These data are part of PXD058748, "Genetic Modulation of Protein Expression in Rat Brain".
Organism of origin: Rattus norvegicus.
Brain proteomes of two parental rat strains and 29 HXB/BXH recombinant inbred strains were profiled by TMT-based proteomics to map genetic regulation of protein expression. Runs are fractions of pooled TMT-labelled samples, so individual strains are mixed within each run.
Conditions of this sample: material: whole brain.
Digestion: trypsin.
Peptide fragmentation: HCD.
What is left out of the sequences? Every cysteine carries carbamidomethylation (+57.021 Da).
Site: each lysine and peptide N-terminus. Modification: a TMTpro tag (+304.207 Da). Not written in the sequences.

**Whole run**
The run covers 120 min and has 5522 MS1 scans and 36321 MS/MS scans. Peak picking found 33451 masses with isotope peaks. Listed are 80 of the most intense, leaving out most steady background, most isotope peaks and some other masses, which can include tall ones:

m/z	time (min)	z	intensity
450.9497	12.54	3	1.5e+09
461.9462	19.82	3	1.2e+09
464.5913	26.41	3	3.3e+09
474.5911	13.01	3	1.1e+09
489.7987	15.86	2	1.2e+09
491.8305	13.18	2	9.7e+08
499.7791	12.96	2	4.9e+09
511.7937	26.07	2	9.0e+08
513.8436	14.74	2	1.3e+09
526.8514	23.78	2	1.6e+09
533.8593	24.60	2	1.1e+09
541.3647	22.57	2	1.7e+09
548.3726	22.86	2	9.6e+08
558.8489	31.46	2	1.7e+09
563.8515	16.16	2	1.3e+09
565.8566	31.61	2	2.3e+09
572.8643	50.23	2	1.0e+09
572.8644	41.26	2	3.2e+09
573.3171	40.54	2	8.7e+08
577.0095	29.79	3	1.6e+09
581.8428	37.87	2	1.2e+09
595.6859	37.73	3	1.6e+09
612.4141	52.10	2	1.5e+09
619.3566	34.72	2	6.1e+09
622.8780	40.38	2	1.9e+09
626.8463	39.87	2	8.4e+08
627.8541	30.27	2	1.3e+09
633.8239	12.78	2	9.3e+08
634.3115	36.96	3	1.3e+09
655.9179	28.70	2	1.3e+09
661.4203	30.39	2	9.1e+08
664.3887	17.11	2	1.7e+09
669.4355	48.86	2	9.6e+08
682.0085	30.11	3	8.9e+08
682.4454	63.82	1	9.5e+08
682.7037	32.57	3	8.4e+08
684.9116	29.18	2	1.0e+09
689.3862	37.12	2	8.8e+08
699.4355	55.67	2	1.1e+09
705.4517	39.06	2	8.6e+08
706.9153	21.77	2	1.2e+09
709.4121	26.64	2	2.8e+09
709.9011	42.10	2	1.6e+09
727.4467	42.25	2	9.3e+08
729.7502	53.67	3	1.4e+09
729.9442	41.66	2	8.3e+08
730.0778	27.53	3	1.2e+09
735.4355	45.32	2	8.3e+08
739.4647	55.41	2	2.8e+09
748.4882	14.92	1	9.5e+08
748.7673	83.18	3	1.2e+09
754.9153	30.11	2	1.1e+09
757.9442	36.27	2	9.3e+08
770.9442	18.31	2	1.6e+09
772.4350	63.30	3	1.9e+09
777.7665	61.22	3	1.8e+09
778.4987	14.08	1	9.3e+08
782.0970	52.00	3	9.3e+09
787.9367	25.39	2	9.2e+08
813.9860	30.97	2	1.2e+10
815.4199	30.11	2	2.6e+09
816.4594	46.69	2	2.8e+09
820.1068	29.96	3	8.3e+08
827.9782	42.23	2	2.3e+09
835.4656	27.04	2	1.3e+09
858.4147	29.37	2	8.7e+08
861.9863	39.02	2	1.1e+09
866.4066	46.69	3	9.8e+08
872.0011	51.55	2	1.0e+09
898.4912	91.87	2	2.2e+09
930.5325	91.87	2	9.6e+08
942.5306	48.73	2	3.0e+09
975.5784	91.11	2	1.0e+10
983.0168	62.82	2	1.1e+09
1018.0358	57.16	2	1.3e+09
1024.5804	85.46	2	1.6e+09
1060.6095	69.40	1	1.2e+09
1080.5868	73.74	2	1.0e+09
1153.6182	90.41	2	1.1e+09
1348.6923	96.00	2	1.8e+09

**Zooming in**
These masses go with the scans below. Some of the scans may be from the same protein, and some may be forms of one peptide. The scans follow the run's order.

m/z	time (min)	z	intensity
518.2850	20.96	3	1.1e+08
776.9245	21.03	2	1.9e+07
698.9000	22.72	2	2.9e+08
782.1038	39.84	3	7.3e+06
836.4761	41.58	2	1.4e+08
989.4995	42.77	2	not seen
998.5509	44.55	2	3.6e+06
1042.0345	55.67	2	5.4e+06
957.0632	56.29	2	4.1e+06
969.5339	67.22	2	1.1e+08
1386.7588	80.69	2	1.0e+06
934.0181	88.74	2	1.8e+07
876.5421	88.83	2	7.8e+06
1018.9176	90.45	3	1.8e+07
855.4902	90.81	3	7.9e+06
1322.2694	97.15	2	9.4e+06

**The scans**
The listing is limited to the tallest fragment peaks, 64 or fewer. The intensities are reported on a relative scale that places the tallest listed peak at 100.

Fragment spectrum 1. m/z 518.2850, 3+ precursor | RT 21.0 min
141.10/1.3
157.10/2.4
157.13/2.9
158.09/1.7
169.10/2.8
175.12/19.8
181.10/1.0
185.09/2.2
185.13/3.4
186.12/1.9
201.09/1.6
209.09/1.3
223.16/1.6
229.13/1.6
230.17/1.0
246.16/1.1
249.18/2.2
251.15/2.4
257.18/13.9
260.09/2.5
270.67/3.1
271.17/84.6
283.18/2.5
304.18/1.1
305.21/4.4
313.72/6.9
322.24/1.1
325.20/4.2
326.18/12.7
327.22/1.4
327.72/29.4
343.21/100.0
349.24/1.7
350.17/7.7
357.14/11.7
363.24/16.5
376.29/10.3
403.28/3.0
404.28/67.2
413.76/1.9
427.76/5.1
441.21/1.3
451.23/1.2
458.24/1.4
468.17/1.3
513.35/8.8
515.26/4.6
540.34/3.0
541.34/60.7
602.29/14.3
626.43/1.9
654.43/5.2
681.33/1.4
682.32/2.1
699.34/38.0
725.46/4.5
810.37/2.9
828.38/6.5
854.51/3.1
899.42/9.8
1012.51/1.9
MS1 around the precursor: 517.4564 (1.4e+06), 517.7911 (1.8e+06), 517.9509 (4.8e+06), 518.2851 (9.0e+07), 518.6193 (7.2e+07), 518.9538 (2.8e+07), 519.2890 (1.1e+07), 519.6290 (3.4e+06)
Ranked matches:
1) VHLAEPSGDPAR (confidence 99%)
Explained peaks: 141.10 [int PA-CO] | 157.10 [int PS-CO] | 157.13 [int LA-CO] | 158.09 [y1-NH3] | 169.10 [int PA] | 175.12 [y1] | 185.09 [int PS] | 185.13 [int LA] | 201.09 [int AE] | 223.16 [int HL-CO] | 229.13 [y2-NH3] | 246.16 [y2] | 251.15 [int HL] | 260.09 [int SGD] | 271.17 [b2(2+)] | 305.21 [cleaved tag] | 325.20 [y3-H2O] | 326.18 [y3-NH3] | 327.72 [b3(2+)] | 343.21 [y3] | 350.17 [y7(2+)] | 357.14 [int PSGD] | 363.24 [b4(2+)] | 376.29 [a1] | 404.28 [b1] | 427.76 [b5(2+)] | 441.21 [y4-NH3] | 451.23 [int HLAE] | 458.24 [y4] | 513.35 [a2] | 515.26 [y5] | 541.34 [b2] | 602.29 [y6] | 626.43 [a3] | 654.43 [b3] | 681.33 [y7-H2O] | 682.32 [y7-NH3] | 699.34 [y7] | 725.46 [b4] | 810.37 [y8-H2O] | 828.38 [y8] | 854.51 [b5] | 899.42 [y9] | 1012.51 [y10]

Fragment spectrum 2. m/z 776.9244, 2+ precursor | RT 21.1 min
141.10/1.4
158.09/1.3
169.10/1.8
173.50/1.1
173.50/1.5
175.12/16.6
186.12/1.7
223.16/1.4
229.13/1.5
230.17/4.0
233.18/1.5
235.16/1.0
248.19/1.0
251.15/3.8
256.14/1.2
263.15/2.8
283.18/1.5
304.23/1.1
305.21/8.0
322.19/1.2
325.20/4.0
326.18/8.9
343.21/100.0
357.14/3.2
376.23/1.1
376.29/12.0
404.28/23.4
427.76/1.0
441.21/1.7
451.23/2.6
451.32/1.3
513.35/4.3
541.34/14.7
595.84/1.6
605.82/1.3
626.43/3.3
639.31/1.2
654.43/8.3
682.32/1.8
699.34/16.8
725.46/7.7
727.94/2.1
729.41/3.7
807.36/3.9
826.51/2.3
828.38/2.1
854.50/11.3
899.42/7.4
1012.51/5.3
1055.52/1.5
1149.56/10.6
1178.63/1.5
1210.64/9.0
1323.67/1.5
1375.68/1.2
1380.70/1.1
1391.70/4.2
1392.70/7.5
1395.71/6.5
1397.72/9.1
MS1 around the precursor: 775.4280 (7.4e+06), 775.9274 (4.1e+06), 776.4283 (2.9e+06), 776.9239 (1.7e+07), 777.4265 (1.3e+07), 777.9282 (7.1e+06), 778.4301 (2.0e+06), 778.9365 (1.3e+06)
Same neutral mass as scan 1, in a different charge state and at about the same time. Recurring here: scan 1's b4, b5, y1, y3, y7, y8, y9 and y10.
Ranked matches:
1) VHLAEPSGDPAR (confidence 99%)
Explained peaks: 141.10 [int PA-CO] | 158.09 [y1-NH3] | 169.10 [int PA] | 175.12 [y1] | 223.16 [int HL-CO] | 229.13 [y2-NH3] | 251.15 [int HL] | 305.21 [cleaved tag] | 322.19 [int HLA] | 325.20 [y3-H2O] | 326.18 [y3-NH3] | 343.21 [y3] | 357.14 [int PSGD] | 376.29 [a1] | 404.28 [b1] | 441.21 [y4-NH3] | 451.23 [int HLAE] | 513.35 [a2] | 541.34 [b2] | 605.82 [b9(2+)] | 626.43 [a3] | 654.43 [b3] | 682.32 [y7-NH3] | 699.34 [y7] | 725.46 [b4] | 826.51 [a5] | 828.38 [y8] | 854.50 [b5] | 899.42 [y9] | 1012.51 [y10] | 1149.56 [y11] | 1210.64 [b9]

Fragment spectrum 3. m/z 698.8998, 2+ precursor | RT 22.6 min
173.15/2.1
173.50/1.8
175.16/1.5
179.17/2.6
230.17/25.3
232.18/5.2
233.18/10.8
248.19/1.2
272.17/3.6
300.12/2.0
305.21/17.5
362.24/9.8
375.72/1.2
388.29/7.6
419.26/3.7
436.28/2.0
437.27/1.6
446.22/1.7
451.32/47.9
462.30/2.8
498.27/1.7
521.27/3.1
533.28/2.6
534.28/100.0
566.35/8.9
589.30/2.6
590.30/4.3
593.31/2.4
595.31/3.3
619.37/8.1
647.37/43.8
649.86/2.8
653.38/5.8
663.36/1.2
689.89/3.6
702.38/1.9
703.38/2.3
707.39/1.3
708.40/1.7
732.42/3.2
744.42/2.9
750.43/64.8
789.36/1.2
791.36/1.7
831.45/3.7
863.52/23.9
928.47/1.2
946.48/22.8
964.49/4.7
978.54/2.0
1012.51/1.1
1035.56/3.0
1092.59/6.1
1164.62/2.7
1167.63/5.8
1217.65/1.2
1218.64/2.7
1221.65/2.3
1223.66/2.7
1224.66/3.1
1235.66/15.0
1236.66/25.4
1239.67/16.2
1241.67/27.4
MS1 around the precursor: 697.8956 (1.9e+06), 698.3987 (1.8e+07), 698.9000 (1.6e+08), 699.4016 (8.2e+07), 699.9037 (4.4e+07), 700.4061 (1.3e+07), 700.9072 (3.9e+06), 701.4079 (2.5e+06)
Ranked matches:
1) GGDLPSDK (confidence 99%)
Explained peaks: 300.12 [int PSD] | 305.21 [cleaved tag] | 362.24 [b1] | 375.72 [y4(2+)] | 419.26 [b2] | 451.32 [y1] | 534.28 [b3] | 566.35 [y2] | 619.37 [a4] | 647.37 [b4] | 653.38 [y3] | 689.89 [p-H2O(2+)] | 732.42 [y4-H2O] | 744.42 [b5] | 750.43 [y4] | 831.45 [b6] | 863.52 [y5] | 928.47 [b7-H2O] | 946.48 [b7] | 978.54 [y6] | 1035.56 [y7]

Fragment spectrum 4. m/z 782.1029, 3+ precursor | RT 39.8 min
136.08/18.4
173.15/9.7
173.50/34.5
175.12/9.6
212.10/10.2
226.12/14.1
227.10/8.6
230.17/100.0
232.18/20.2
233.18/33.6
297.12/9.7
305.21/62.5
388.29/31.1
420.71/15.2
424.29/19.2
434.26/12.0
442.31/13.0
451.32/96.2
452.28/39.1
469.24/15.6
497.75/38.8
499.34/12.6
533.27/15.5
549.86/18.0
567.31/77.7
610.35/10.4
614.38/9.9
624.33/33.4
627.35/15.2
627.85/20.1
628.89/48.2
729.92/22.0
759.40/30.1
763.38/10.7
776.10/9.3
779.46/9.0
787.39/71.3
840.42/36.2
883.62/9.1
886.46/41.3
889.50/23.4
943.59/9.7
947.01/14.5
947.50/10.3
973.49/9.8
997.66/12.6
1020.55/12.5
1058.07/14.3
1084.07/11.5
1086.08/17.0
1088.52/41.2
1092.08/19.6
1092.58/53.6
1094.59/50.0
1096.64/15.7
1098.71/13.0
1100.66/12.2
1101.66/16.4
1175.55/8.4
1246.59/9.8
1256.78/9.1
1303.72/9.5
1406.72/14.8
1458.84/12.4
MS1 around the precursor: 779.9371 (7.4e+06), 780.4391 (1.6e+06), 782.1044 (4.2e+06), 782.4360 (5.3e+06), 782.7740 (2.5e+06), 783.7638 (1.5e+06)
Ranked matches:
1) FDGYVSDSATNKK (confidence 99%)
Explained peaks: 136.08 [immonium Y] | 305.21 [cleaved tag] | 424.29 [a1] | 442.31 [y2(2+)] | 451.32 [y1] | 452.28 [b1] | 499.34 [y3(2+)] | 549.86 [y4(2+)] | 567.31 [b2] | 624.33 [b3] | 628.89 [y6(2+)] | 729.92 [y8(2+)] | 759.40 [a4] | 776.10 [p-H2O(3+)] | 779.46 [y9(2+)] | 787.39 [b4] | 883.62 [y2] | 886.46 [b5] | 889.50 [y11(2+)] | 947.01 [y12(2+)] | 947.50 [b12(2+)] | 973.49 [b6] | 997.66 [y3] | 1088.52 [b7] | 1098.71 [y4] | 1175.55 [b8] | 1246.59 [b9] | 1256.78 [y6] | 1458.84 [y8]

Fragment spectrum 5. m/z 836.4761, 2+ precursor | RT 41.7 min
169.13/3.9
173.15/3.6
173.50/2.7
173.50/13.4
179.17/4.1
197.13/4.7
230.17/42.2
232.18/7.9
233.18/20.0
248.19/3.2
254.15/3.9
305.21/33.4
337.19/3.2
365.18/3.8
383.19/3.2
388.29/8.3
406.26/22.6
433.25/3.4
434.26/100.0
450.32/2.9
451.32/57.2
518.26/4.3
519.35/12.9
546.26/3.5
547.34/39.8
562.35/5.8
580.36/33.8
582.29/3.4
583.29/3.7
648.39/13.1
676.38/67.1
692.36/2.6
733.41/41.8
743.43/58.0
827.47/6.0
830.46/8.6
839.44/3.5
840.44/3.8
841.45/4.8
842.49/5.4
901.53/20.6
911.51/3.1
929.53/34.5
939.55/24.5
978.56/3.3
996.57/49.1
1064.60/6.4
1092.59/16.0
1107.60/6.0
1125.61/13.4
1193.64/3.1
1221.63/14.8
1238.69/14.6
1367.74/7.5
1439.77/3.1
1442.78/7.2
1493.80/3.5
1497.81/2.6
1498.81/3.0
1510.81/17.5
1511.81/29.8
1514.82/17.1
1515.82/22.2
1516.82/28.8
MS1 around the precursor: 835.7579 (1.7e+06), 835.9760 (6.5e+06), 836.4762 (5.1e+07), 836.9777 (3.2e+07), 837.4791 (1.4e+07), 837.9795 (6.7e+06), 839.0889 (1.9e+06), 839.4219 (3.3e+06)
Ranked matches:
1) ELEGPVYEK (confidence 99%)
Explained peaks: 169.13 [int PV-CO] | 197.13 [int PV] | 254.15 [int GPV] | 305.21 [cleaved tag] | 383.19 [int EGPV] | 406.26 [a1] | 434.26 [b1] | 451.32 [y1] | 519.35 [a2] | 547.34 [b2] | 562.35 [y2-H2O] | 580.36 [y2] | 648.39 [a3] | 676.38 [b3] | 733.41 [b4] | 743.43 [y3] | 827.47 [p-H2O(2+)] | 830.46 [b5] | 842.49 [y4] | 901.53 [a6] | 911.51 [b6-H2O] | 929.53 [b6] | 939.55 [y5] | 978.56 [y6-H2O] | 996.57 [y6] | 1064.60 [a7] | 1092.59 [b7] | 1107.60 [y7-H2O] | 1125.61 [y7] | 1193.64 [a8] | 1221.63 [b8] | 1238.69 [y8]

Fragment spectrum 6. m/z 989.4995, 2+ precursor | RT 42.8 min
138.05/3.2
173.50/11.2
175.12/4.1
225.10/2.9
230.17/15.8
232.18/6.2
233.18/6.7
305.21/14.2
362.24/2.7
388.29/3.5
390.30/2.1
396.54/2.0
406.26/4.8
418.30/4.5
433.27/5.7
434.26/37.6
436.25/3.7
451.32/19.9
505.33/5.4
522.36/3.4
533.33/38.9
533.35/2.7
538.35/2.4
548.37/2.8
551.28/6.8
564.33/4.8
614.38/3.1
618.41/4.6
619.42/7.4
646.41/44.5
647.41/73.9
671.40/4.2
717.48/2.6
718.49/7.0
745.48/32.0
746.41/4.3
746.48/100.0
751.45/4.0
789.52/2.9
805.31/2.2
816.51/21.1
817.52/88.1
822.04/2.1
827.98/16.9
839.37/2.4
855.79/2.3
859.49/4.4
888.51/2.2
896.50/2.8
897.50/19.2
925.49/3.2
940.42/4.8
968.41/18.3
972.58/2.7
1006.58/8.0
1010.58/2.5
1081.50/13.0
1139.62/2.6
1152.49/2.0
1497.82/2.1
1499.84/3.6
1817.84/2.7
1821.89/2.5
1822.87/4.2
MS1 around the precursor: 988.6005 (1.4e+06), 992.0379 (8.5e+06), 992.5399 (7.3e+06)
Ranked matches:
1) MDCQEIPEGYK (confidence 90%)
Explained peaks: 305.21 [cleaved tag] | 436.25 [b1] | 451.32 [y1] | 551.28 [b2] | 614.38 [y2] | 671.40 [y3] | 839.37 [b4] | 897.50 [y5] | 940.42 [a5] | 968.41 [b5] | 1010.58 [y6] | 1081.50 [b6] | 1139.62 [y7]

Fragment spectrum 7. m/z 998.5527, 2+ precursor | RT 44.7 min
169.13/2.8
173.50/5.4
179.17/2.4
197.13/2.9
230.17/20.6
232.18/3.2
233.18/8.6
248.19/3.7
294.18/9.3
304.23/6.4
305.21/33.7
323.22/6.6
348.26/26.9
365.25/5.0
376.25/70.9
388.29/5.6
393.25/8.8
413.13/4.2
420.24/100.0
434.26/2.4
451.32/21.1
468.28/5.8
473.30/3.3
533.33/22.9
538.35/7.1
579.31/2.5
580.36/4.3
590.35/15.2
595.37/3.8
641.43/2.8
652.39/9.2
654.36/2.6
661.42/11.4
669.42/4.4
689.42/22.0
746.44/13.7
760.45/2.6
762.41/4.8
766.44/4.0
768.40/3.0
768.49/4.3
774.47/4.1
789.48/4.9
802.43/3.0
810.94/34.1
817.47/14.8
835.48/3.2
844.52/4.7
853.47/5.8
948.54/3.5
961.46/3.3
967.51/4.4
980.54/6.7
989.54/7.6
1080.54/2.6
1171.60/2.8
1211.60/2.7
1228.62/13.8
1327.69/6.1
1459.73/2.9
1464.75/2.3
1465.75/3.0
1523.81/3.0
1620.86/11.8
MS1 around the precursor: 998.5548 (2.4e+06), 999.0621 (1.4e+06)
Ranked matches:
1) APPVVGGFNSNGGSK (confidence 90%)
Explained peaks: 294.18 [int PPV] | 305.21 [cleaved tag] | 348.26 [a1] | 376.25 [b1] | 393.25 [int PPVV] | 451.32 [y1] | 473.30 [b2] | 538.35 [y2] | 595.37 [y3] | 641.43 [a4] | 652.39 [y4] | 669.42 [b4] | 762.41 [y13(2+)] | 766.44 [y5] | 768.49 [b5] | 802.43 [y14-NH3(2+)] | 810.94 [y14(2+)] | 853.47 [y6] | 967.51 [y7] | 1171.60 [y9] | 1211.60 [y10-NH3] | 1228.62 [y10] | 1327.69 [y11] | 1523.81 [y13] | 1620.86 [y14]

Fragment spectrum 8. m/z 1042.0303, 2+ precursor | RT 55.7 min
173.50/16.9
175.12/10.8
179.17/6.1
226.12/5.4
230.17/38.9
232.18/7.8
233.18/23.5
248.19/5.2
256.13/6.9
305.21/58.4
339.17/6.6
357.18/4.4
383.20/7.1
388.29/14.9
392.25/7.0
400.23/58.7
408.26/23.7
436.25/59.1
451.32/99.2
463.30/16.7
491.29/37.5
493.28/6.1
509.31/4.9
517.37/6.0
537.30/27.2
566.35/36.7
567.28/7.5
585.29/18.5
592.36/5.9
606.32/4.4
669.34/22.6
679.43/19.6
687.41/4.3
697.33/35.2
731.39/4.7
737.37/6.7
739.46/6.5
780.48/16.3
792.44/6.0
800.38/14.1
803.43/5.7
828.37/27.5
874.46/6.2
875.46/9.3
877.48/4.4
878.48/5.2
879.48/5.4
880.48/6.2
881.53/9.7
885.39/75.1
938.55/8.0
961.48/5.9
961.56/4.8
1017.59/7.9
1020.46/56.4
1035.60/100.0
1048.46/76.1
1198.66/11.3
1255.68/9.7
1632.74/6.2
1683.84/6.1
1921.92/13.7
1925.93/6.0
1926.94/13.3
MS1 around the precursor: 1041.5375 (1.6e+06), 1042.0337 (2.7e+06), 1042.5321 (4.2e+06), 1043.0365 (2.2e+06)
Ranked matches:
1) MTCMGYPGTTLDK (confidence 99%)
Explained peaks: 256.13 [int PGT] | 305.21 [cleaved tag] | 357.18 [int PGTT] | 408.26 [a1] | 436.25 [b1] | 451.32 [y1] | 509.31 [a2] | 537.30 [b2] | 566.35 [y2] | 585.29 [int PGTTLD] | 669.34 [a3] | 679.43 [y3] | 697.33 [b3] | 780.48 [y4] | 800.38 [a4] | 828.37 [b4] | 881.53 [y5] | 885.39 [b5] | 938.55 [y6] | 1017.59 [y7-H2O] | 1020.46 [a6] | 1035.60 [y7] | 1048.46 [b6] | 1198.66 [y8] | 1255.68 [y9] | 1632.74 [b12]

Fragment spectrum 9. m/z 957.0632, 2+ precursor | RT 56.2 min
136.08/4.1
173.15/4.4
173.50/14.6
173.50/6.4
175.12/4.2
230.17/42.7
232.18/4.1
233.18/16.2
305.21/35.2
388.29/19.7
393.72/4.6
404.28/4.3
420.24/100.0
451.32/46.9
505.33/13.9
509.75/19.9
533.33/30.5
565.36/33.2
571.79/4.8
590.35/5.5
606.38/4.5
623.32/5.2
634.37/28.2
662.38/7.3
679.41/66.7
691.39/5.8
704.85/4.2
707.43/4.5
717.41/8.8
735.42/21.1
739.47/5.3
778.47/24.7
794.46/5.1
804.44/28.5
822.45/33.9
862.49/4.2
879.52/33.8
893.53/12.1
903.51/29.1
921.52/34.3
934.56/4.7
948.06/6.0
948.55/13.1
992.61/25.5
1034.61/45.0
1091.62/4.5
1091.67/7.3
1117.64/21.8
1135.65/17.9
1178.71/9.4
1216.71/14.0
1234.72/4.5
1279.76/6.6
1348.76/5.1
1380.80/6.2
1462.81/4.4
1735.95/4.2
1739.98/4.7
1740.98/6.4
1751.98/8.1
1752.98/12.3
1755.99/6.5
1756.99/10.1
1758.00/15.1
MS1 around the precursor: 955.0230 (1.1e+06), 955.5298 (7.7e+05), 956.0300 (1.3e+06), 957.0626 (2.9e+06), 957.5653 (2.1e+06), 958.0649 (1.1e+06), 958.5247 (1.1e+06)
Ranked matches:
1) DITTSVLTVNNK (confidence 99%)
Explained peaks: 305.21 [cleaved tag] | 420.24 [b1] | 451.32 [y1] | 505.33 [a2] | 533.33 [b2] | 565.36 [y2] | 606.38 [a3] | 634.37 [b3] | 662.38 [y3-NH3] | 679.41 [y3] | 707.43 [a4] | 717.41 [b4-H2O] | 735.42 [b4] | 778.47 [y4] | 794.46 [a5] | 804.44 [b5-H2O] | 822.45 [b5] | 862.49 [y5-NH3] | 879.52 [y5] | 893.53 [a6] | 903.51 [b6-H2O] | 921.52 [b6] | 948.06 [p-H2O(2+)] | 948.55 [p-NH3(2+)] | 992.61 [y6] | 1034.61 [b7] | 1091.67 [y7] | 1117.64 [b8-H2O] | 1135.65 [b8] | 1178.71 [y8] | 1216.71 [b9-H2O] | 1234.72 [b9] | 1279.76 [y9] | 1348.76 [b10] | 1380.80 [y10] | 1462.81 [b11]

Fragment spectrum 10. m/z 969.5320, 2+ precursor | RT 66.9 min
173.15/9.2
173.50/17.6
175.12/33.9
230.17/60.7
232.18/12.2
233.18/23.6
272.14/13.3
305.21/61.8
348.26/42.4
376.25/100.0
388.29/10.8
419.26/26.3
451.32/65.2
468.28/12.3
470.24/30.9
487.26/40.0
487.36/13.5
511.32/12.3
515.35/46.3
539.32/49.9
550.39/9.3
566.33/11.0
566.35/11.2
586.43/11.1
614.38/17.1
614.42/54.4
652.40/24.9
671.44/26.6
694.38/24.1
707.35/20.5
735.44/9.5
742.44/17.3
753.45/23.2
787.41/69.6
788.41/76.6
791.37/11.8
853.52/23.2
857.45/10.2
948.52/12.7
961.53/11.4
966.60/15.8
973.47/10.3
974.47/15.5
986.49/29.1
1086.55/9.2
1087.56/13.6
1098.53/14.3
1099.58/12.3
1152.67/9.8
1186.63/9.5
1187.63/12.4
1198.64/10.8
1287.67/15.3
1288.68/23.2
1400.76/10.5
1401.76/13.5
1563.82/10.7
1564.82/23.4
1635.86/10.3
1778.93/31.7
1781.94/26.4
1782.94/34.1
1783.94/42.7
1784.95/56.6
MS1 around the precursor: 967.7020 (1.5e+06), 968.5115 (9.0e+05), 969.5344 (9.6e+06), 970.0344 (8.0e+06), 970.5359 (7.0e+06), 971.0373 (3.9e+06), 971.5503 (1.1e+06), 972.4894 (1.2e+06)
Ranked matches:
1) AYLTVLADQATPTNR (confidence 99%)
Explained peaks: 175.12 [y1] | 272.14 [y2-NH3] | 305.21 [cleaved tag] | 348.26 [a1] | 376.25 [b1] | 470.24 [y4-NH3] | 487.26 [y4] | 511.32 [a2] | 539.32 [b2] | 652.40 [b3] | 735.44 [b4-H2O] | 753.45 [b4] | 787.41 [y7] | 973.47 [y9] | 1086.55 [y10]

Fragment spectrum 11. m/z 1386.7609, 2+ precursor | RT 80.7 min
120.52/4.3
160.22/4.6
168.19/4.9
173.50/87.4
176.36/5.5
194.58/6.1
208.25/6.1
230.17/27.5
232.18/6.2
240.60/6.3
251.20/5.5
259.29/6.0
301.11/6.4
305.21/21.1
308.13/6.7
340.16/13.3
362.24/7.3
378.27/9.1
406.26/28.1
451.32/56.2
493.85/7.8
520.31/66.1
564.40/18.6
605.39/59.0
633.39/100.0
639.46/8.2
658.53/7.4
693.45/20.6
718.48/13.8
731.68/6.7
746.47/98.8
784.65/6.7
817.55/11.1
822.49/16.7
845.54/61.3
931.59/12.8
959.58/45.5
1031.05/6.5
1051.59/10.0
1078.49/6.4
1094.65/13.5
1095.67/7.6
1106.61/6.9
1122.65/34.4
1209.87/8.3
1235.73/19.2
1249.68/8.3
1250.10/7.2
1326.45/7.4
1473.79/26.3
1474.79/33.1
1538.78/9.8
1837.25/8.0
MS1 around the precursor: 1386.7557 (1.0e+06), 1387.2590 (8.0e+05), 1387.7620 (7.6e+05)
Ranked matches:
1) TNLIVNYLPQNM(+15.99)TQEELK (confidence 99%)
Explained peaks: 305.21 [cleaved tag] | 340.16 [int PQN] | 378.27 [a1] | 406.26 [b1] | 451.32 [y1] | 520.31 [b2] | 564.40 [y2] | 605.39 [a3] | 633.39 [b3] | 693.45 [y3] | 718.48 [a4] | 746.47 [b4] | 817.55 [a5] | 822.49 [y4] | 845.54 [b5] | 931.59 [a6] | 959.58 [b6] | 1051.59 [y6] | 1094.65 [a7] | 1122.65 [b7] | 1235.73 [b8] | 1473.79 [y10-CH4SO] | 1474.79 [y10-CH4SO isotope]

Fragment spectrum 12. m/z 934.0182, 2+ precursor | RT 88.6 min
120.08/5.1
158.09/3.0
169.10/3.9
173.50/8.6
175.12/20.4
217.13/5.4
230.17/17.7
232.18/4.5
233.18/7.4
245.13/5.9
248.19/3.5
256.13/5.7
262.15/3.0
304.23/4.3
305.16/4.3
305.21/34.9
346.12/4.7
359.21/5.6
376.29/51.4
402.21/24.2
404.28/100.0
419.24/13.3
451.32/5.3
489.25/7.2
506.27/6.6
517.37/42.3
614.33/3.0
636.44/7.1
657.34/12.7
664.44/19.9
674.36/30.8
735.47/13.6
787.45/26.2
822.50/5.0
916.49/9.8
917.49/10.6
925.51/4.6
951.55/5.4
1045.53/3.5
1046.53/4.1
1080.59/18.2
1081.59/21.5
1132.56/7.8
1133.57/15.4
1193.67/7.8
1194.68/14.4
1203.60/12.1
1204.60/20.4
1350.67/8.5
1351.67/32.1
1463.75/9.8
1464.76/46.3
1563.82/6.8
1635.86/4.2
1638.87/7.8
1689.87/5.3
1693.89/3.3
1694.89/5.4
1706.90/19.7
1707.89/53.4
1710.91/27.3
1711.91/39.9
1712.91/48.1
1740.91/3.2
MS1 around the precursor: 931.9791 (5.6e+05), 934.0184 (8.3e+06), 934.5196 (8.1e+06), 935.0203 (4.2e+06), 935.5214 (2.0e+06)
Ranked matches:
1) VLFASEEIPASPFR (confidence 99%)
Explained peaks: 120.08 [immonium F] | 158.09 [y1-NH3] | 169.10 [int PA] | 175.12 [y1] | 217.13 [int PF-CO] | 245.13 [int PF] | 256.13 [int PAS] | 305.16 [y2-NH3] | 305.21 [cleaved tag] | 346.12 [int SEE] | 376.29 [a1] | 402.21 [y3-NH3] | 404.28 [b1] | 419.24 [y3] | 489.25 [y4-NH3] | 506.27 [y4] | 517.37 [b2] | 636.44 [a3] | 657.34 [y6-NH3] | 664.44 [b3] | 674.36 [y6] | 735.47 [b4] | 787.45 [y7] | 822.50 [b5] | 916.49 [y8] | 917.49 [y8 isotope] | 951.55 [b6] | 1045.53 [y9] | 1046.53 [y9 isotope] | 1080.59 [b7] | 1081.59 [b7 isotope] | 1132.56 [y10] | 1193.67 [b8] | 1203.60 [y11] | 1350.67 [y12] | 1463.75 [y13]

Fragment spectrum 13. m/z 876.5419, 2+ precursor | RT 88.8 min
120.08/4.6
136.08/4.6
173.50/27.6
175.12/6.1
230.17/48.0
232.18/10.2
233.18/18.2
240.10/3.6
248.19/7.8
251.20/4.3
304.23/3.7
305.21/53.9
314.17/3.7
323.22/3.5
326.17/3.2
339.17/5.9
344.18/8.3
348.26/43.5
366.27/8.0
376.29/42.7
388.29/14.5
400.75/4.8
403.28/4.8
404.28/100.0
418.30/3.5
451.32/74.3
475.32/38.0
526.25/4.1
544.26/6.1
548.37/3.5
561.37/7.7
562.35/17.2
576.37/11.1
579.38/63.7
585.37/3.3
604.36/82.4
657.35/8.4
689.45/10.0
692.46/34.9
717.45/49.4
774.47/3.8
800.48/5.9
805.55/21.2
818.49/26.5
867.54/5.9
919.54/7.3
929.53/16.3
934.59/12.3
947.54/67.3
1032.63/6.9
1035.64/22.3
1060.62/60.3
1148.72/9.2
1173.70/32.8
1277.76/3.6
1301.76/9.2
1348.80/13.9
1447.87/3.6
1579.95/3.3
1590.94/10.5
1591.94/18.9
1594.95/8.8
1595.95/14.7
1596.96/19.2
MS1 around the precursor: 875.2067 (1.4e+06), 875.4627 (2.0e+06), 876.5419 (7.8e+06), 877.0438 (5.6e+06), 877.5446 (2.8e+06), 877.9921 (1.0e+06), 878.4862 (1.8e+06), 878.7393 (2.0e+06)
Ranked matches:
1) VAEITELIQK (confidence 99%)
Explained peaks: 305.21 [cleaved tag] | 314.17 [int AEI] | 326.17 [int EIT-H2O] | 344.18 [int EIT] | 376.29 [a1] | 404.28 [b1] | 451.32 [y1] | 475.32 [b2] | 561.37 [y2-H2O] | 562.35 [y2-NH3] | 576.37 [a3] | 579.38 [y2] | 604.36 [b3] | 689.45 [a4] | 692.46 [y3] | 717.45 [b4] | 800.48 [b5-H2O] | 805.55 [y4] | 818.49 [b5] | 867.54 [p-H2O(2+)] | 919.54 [a6] | 929.53 [b6-H2O] | 934.59 [y5] | 947.54 [b6] | 1032.63 [a7] | 1035.64 [y6] | 1060.62 [b7] | 1148.72 [y7] | 1173.70 [b8] | 1277.76 [y8] | 1301.76 [b9] | 1348.80 [y9]

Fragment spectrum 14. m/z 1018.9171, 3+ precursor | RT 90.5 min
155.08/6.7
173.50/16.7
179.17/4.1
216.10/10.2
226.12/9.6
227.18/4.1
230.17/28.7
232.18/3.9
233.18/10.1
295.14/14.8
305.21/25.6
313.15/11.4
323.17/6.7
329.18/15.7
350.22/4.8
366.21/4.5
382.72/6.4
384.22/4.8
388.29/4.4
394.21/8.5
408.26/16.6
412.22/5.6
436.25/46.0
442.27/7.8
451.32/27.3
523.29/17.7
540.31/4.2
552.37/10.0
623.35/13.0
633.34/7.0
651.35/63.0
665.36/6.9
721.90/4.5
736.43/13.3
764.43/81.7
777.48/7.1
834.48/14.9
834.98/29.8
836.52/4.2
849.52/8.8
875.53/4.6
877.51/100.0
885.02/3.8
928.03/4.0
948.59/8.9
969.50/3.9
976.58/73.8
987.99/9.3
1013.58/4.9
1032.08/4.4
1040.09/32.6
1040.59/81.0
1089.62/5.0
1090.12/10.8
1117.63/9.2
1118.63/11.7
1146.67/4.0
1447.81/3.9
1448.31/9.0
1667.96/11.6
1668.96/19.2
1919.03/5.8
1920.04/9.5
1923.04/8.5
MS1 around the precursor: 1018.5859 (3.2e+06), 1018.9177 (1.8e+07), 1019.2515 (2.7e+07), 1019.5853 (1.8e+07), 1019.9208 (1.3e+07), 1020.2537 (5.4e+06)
Ranked matches:
1) MSQLLVPGASVPSPLRPWGPQTK (confidence 99%)
Explained peaks: 155.08 [int PG] | 216.10 [int SQ] | 226.12 [int PQ] | 227.18 [int LL] | 305.21 [cleaved tag] | 313.15 [int PGAS] | 329.18 [int SQL] | 408.26 [a1] | 412.22 [int PGASV] | 436.25 [b1] | 442.27 [int SQLL] | 451.32 [y1] | 523.29 [b2] | 552.37 [y2] | 623.35 [a3] | 633.34 [b3-H2O] | 651.35 [b3] | 736.43 [a4] | 764.43 [b4] | 777.48 [y4] | 849.52 [a5] | 877.51 [b5] | 948.59 [a6] | 976.58 [b6] | 1040.09 [y17(2+)] | 1089.62 [y18(2+)] | 1090.12 [y18(2+) isotope] | 1117.63 [y7] | 1118.63 [y7 isotope] | 1667.96 [y12] | 1668.96 [y12 isotope]

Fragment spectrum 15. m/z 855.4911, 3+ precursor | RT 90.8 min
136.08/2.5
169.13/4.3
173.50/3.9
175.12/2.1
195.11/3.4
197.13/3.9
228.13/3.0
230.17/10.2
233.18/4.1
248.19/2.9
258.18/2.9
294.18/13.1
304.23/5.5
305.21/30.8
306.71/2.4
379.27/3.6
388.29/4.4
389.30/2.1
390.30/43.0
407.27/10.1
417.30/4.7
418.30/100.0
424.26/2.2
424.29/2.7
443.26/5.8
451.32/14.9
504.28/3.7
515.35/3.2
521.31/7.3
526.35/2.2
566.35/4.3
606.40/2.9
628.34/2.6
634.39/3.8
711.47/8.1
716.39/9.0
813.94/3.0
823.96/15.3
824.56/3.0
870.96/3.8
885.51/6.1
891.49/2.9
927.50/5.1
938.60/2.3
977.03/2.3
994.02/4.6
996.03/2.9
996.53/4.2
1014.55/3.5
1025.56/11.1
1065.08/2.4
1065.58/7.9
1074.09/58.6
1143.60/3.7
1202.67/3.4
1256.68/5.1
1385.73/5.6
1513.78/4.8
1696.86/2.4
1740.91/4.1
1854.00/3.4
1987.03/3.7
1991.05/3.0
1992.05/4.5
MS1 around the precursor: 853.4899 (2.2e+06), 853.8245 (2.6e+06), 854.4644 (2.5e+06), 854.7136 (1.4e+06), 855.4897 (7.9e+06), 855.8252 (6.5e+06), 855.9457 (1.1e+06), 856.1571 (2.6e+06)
Ranked matches:
1) LPPVLNLQELEEYRDK (confidence 99%)
Explained peaks: 136.08 [immonium Y] | 169.13 [int PV-CO] | 195.11 [int PP] | 197.13 [int PV] | 228.13 [int LN] | 294.18 [int PPV] | 305.21 [cleaved tag] | 390.30 [a1] | 407.27 [int PPVL] | 418.30 [b1] | 424.26 [int PVLN] | 443.26 [y4(2+)] | 451.32 [y1] | 515.35 [b2] | 521.31 [int PPVLN] | 566.35 [y2] | 634.39 [int PPVLNL] | 711.47 [b4] | 716.39 [y15(3+)] | 813.94 [y10(2+)] | 824.56 [b5] | 870.96 [y11(2+)] | 885.51 [y4] | 927.50 [y12(2+)] | 938.60 [b6] | 977.03 [y13(2+)] | 1014.55 [y5] | 1025.56 [y14(2+)] | 1065.08 [y15-H2O(2+)] | 1065.58 [y15-NH3(2+)] | 1074.09 [y15(2+)] | 1143.60 [y6] | 1256.68 [y7] | 1385.73 [y8] | 1513.78 [y9] | 1740.91 [y11] | 1854.00 [y12]

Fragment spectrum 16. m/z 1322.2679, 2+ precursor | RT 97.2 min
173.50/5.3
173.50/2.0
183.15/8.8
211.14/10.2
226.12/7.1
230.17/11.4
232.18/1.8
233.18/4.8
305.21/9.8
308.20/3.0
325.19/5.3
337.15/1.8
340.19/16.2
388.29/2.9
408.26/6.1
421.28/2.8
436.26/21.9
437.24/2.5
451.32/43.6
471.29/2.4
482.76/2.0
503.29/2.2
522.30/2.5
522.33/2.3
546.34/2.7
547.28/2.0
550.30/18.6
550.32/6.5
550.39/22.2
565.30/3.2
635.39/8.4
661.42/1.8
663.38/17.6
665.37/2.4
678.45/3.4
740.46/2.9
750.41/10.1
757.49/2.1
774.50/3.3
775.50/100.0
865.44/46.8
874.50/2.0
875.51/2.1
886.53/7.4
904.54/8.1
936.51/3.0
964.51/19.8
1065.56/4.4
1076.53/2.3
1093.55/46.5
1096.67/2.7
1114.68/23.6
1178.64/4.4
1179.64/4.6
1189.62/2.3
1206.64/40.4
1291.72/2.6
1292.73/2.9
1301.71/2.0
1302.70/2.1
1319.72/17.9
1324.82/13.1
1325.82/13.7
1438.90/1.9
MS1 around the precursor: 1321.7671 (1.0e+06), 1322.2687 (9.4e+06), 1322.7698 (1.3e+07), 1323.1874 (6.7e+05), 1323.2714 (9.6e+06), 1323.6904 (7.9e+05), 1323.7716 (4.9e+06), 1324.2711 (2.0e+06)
Ranked matches:
1) MNLSDVELIPLPLEPQVK (confidence 99%)
Explained peaks: 183.15 [int IP-CO] | 211.14 [int IP] | 226.12 [int PQ] | 305.21 [cleaved tag] | 308.20 [int PLP] | 325.19 [int PQV] | 340.19 [int PLE] | 408.26 [a1] | 421.28 [int IPLP] | 436.26 [b1] | 437.24 [int PLEP] | 451.32 [y1] | 522.30 [a2] | 550.30 [b2] | 550.32 [int PLPLE] | 550.39 [y2] | 565.30 [int PLEPQ] | 635.39 [a3] | 661.42 [y3-NH3] | 663.38 [b3] | 678.45 [y3] | 750.41 [b4] | 757.49 [y4-H2O] | 775.50 [y4] | 865.44 [b5] | 886.53 [y5-H2O] | 904.54 [y5] | 936.51 [a6] | 964.51 [b6] | 1065.56 [a7] | 1076.53 [b7-NH3] | 1093.55 [b7] | 1096.67 [y7-H2O] | 1114.68 [y7] | 1178.64 [a8] | 1179.64 [a8 isotope] | 1206.64 [b8] | 1291.72 [a9] | 1292.73 [a9 isotope] | 1301.71 [b9-H2O] | 1302.70 [b9-NH3] | 1319.72 [b9] | 1324.82 [y9] | 1325.82 [y9 isotope]

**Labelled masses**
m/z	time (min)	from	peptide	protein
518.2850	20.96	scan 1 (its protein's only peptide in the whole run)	VHLAEPSGDPAR	Phpt1 (rests on one peptide)
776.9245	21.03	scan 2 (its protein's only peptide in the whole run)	VHLAEPSGDPAR	Phpt1 (rests on one peptide)
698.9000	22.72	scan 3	GGDLPSDK	Nfasc
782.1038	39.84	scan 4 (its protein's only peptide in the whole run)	FDGYVSDSATNKK	Slc27a1 (rests on one peptide)
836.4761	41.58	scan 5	ELEGPVYEK	Srgap3
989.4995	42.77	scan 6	MDCQEIPEGYK	Flnb
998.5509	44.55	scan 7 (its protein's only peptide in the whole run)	APPVVGGFNSNGGSK	Glce (rests on one peptide)
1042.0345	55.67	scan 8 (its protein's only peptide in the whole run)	MTCMGYPGTTLDK	Naga (rests on one peptide)
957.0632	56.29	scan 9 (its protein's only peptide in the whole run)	DITTSVLTVNNK	Gnmt (rests on one peptide)
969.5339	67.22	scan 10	AYLTVLADQATPTNR	Nfasc
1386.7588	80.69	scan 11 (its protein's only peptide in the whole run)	TNLIVNYLPQNM(+15.99)TQEELK	ELAV-like protein (A6JRF8) (rests on one peptide)
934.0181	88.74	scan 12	VLFASEEIPASPFR	Flnb
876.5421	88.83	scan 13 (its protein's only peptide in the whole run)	VAEITELIQK	Exosc9 (rests on one peptide)
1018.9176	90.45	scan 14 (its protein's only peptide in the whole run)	MSQLLVPGASVPSPLRPWGPQTK	Syn3 (rests on one peptide)
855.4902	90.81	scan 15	LPPVLNLQELEEYRDK	Vps50
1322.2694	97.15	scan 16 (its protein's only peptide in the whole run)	MNLSDVELIPLPLEPQVK	Pik3c3 (rests on one peptide)

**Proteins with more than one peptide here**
- Scans 3 and 10: 2 peptides of Neurofascin (Nfasc, P97685). These scans cover residues 284-291 and 605-619 of its 1240 residues.
- Scans 6 and 12: 2 peptides of Filamin B (Flnb, A0A0G2JXT8). These scans cover residues 823-836 and 2429-2439 of its 2602 residues.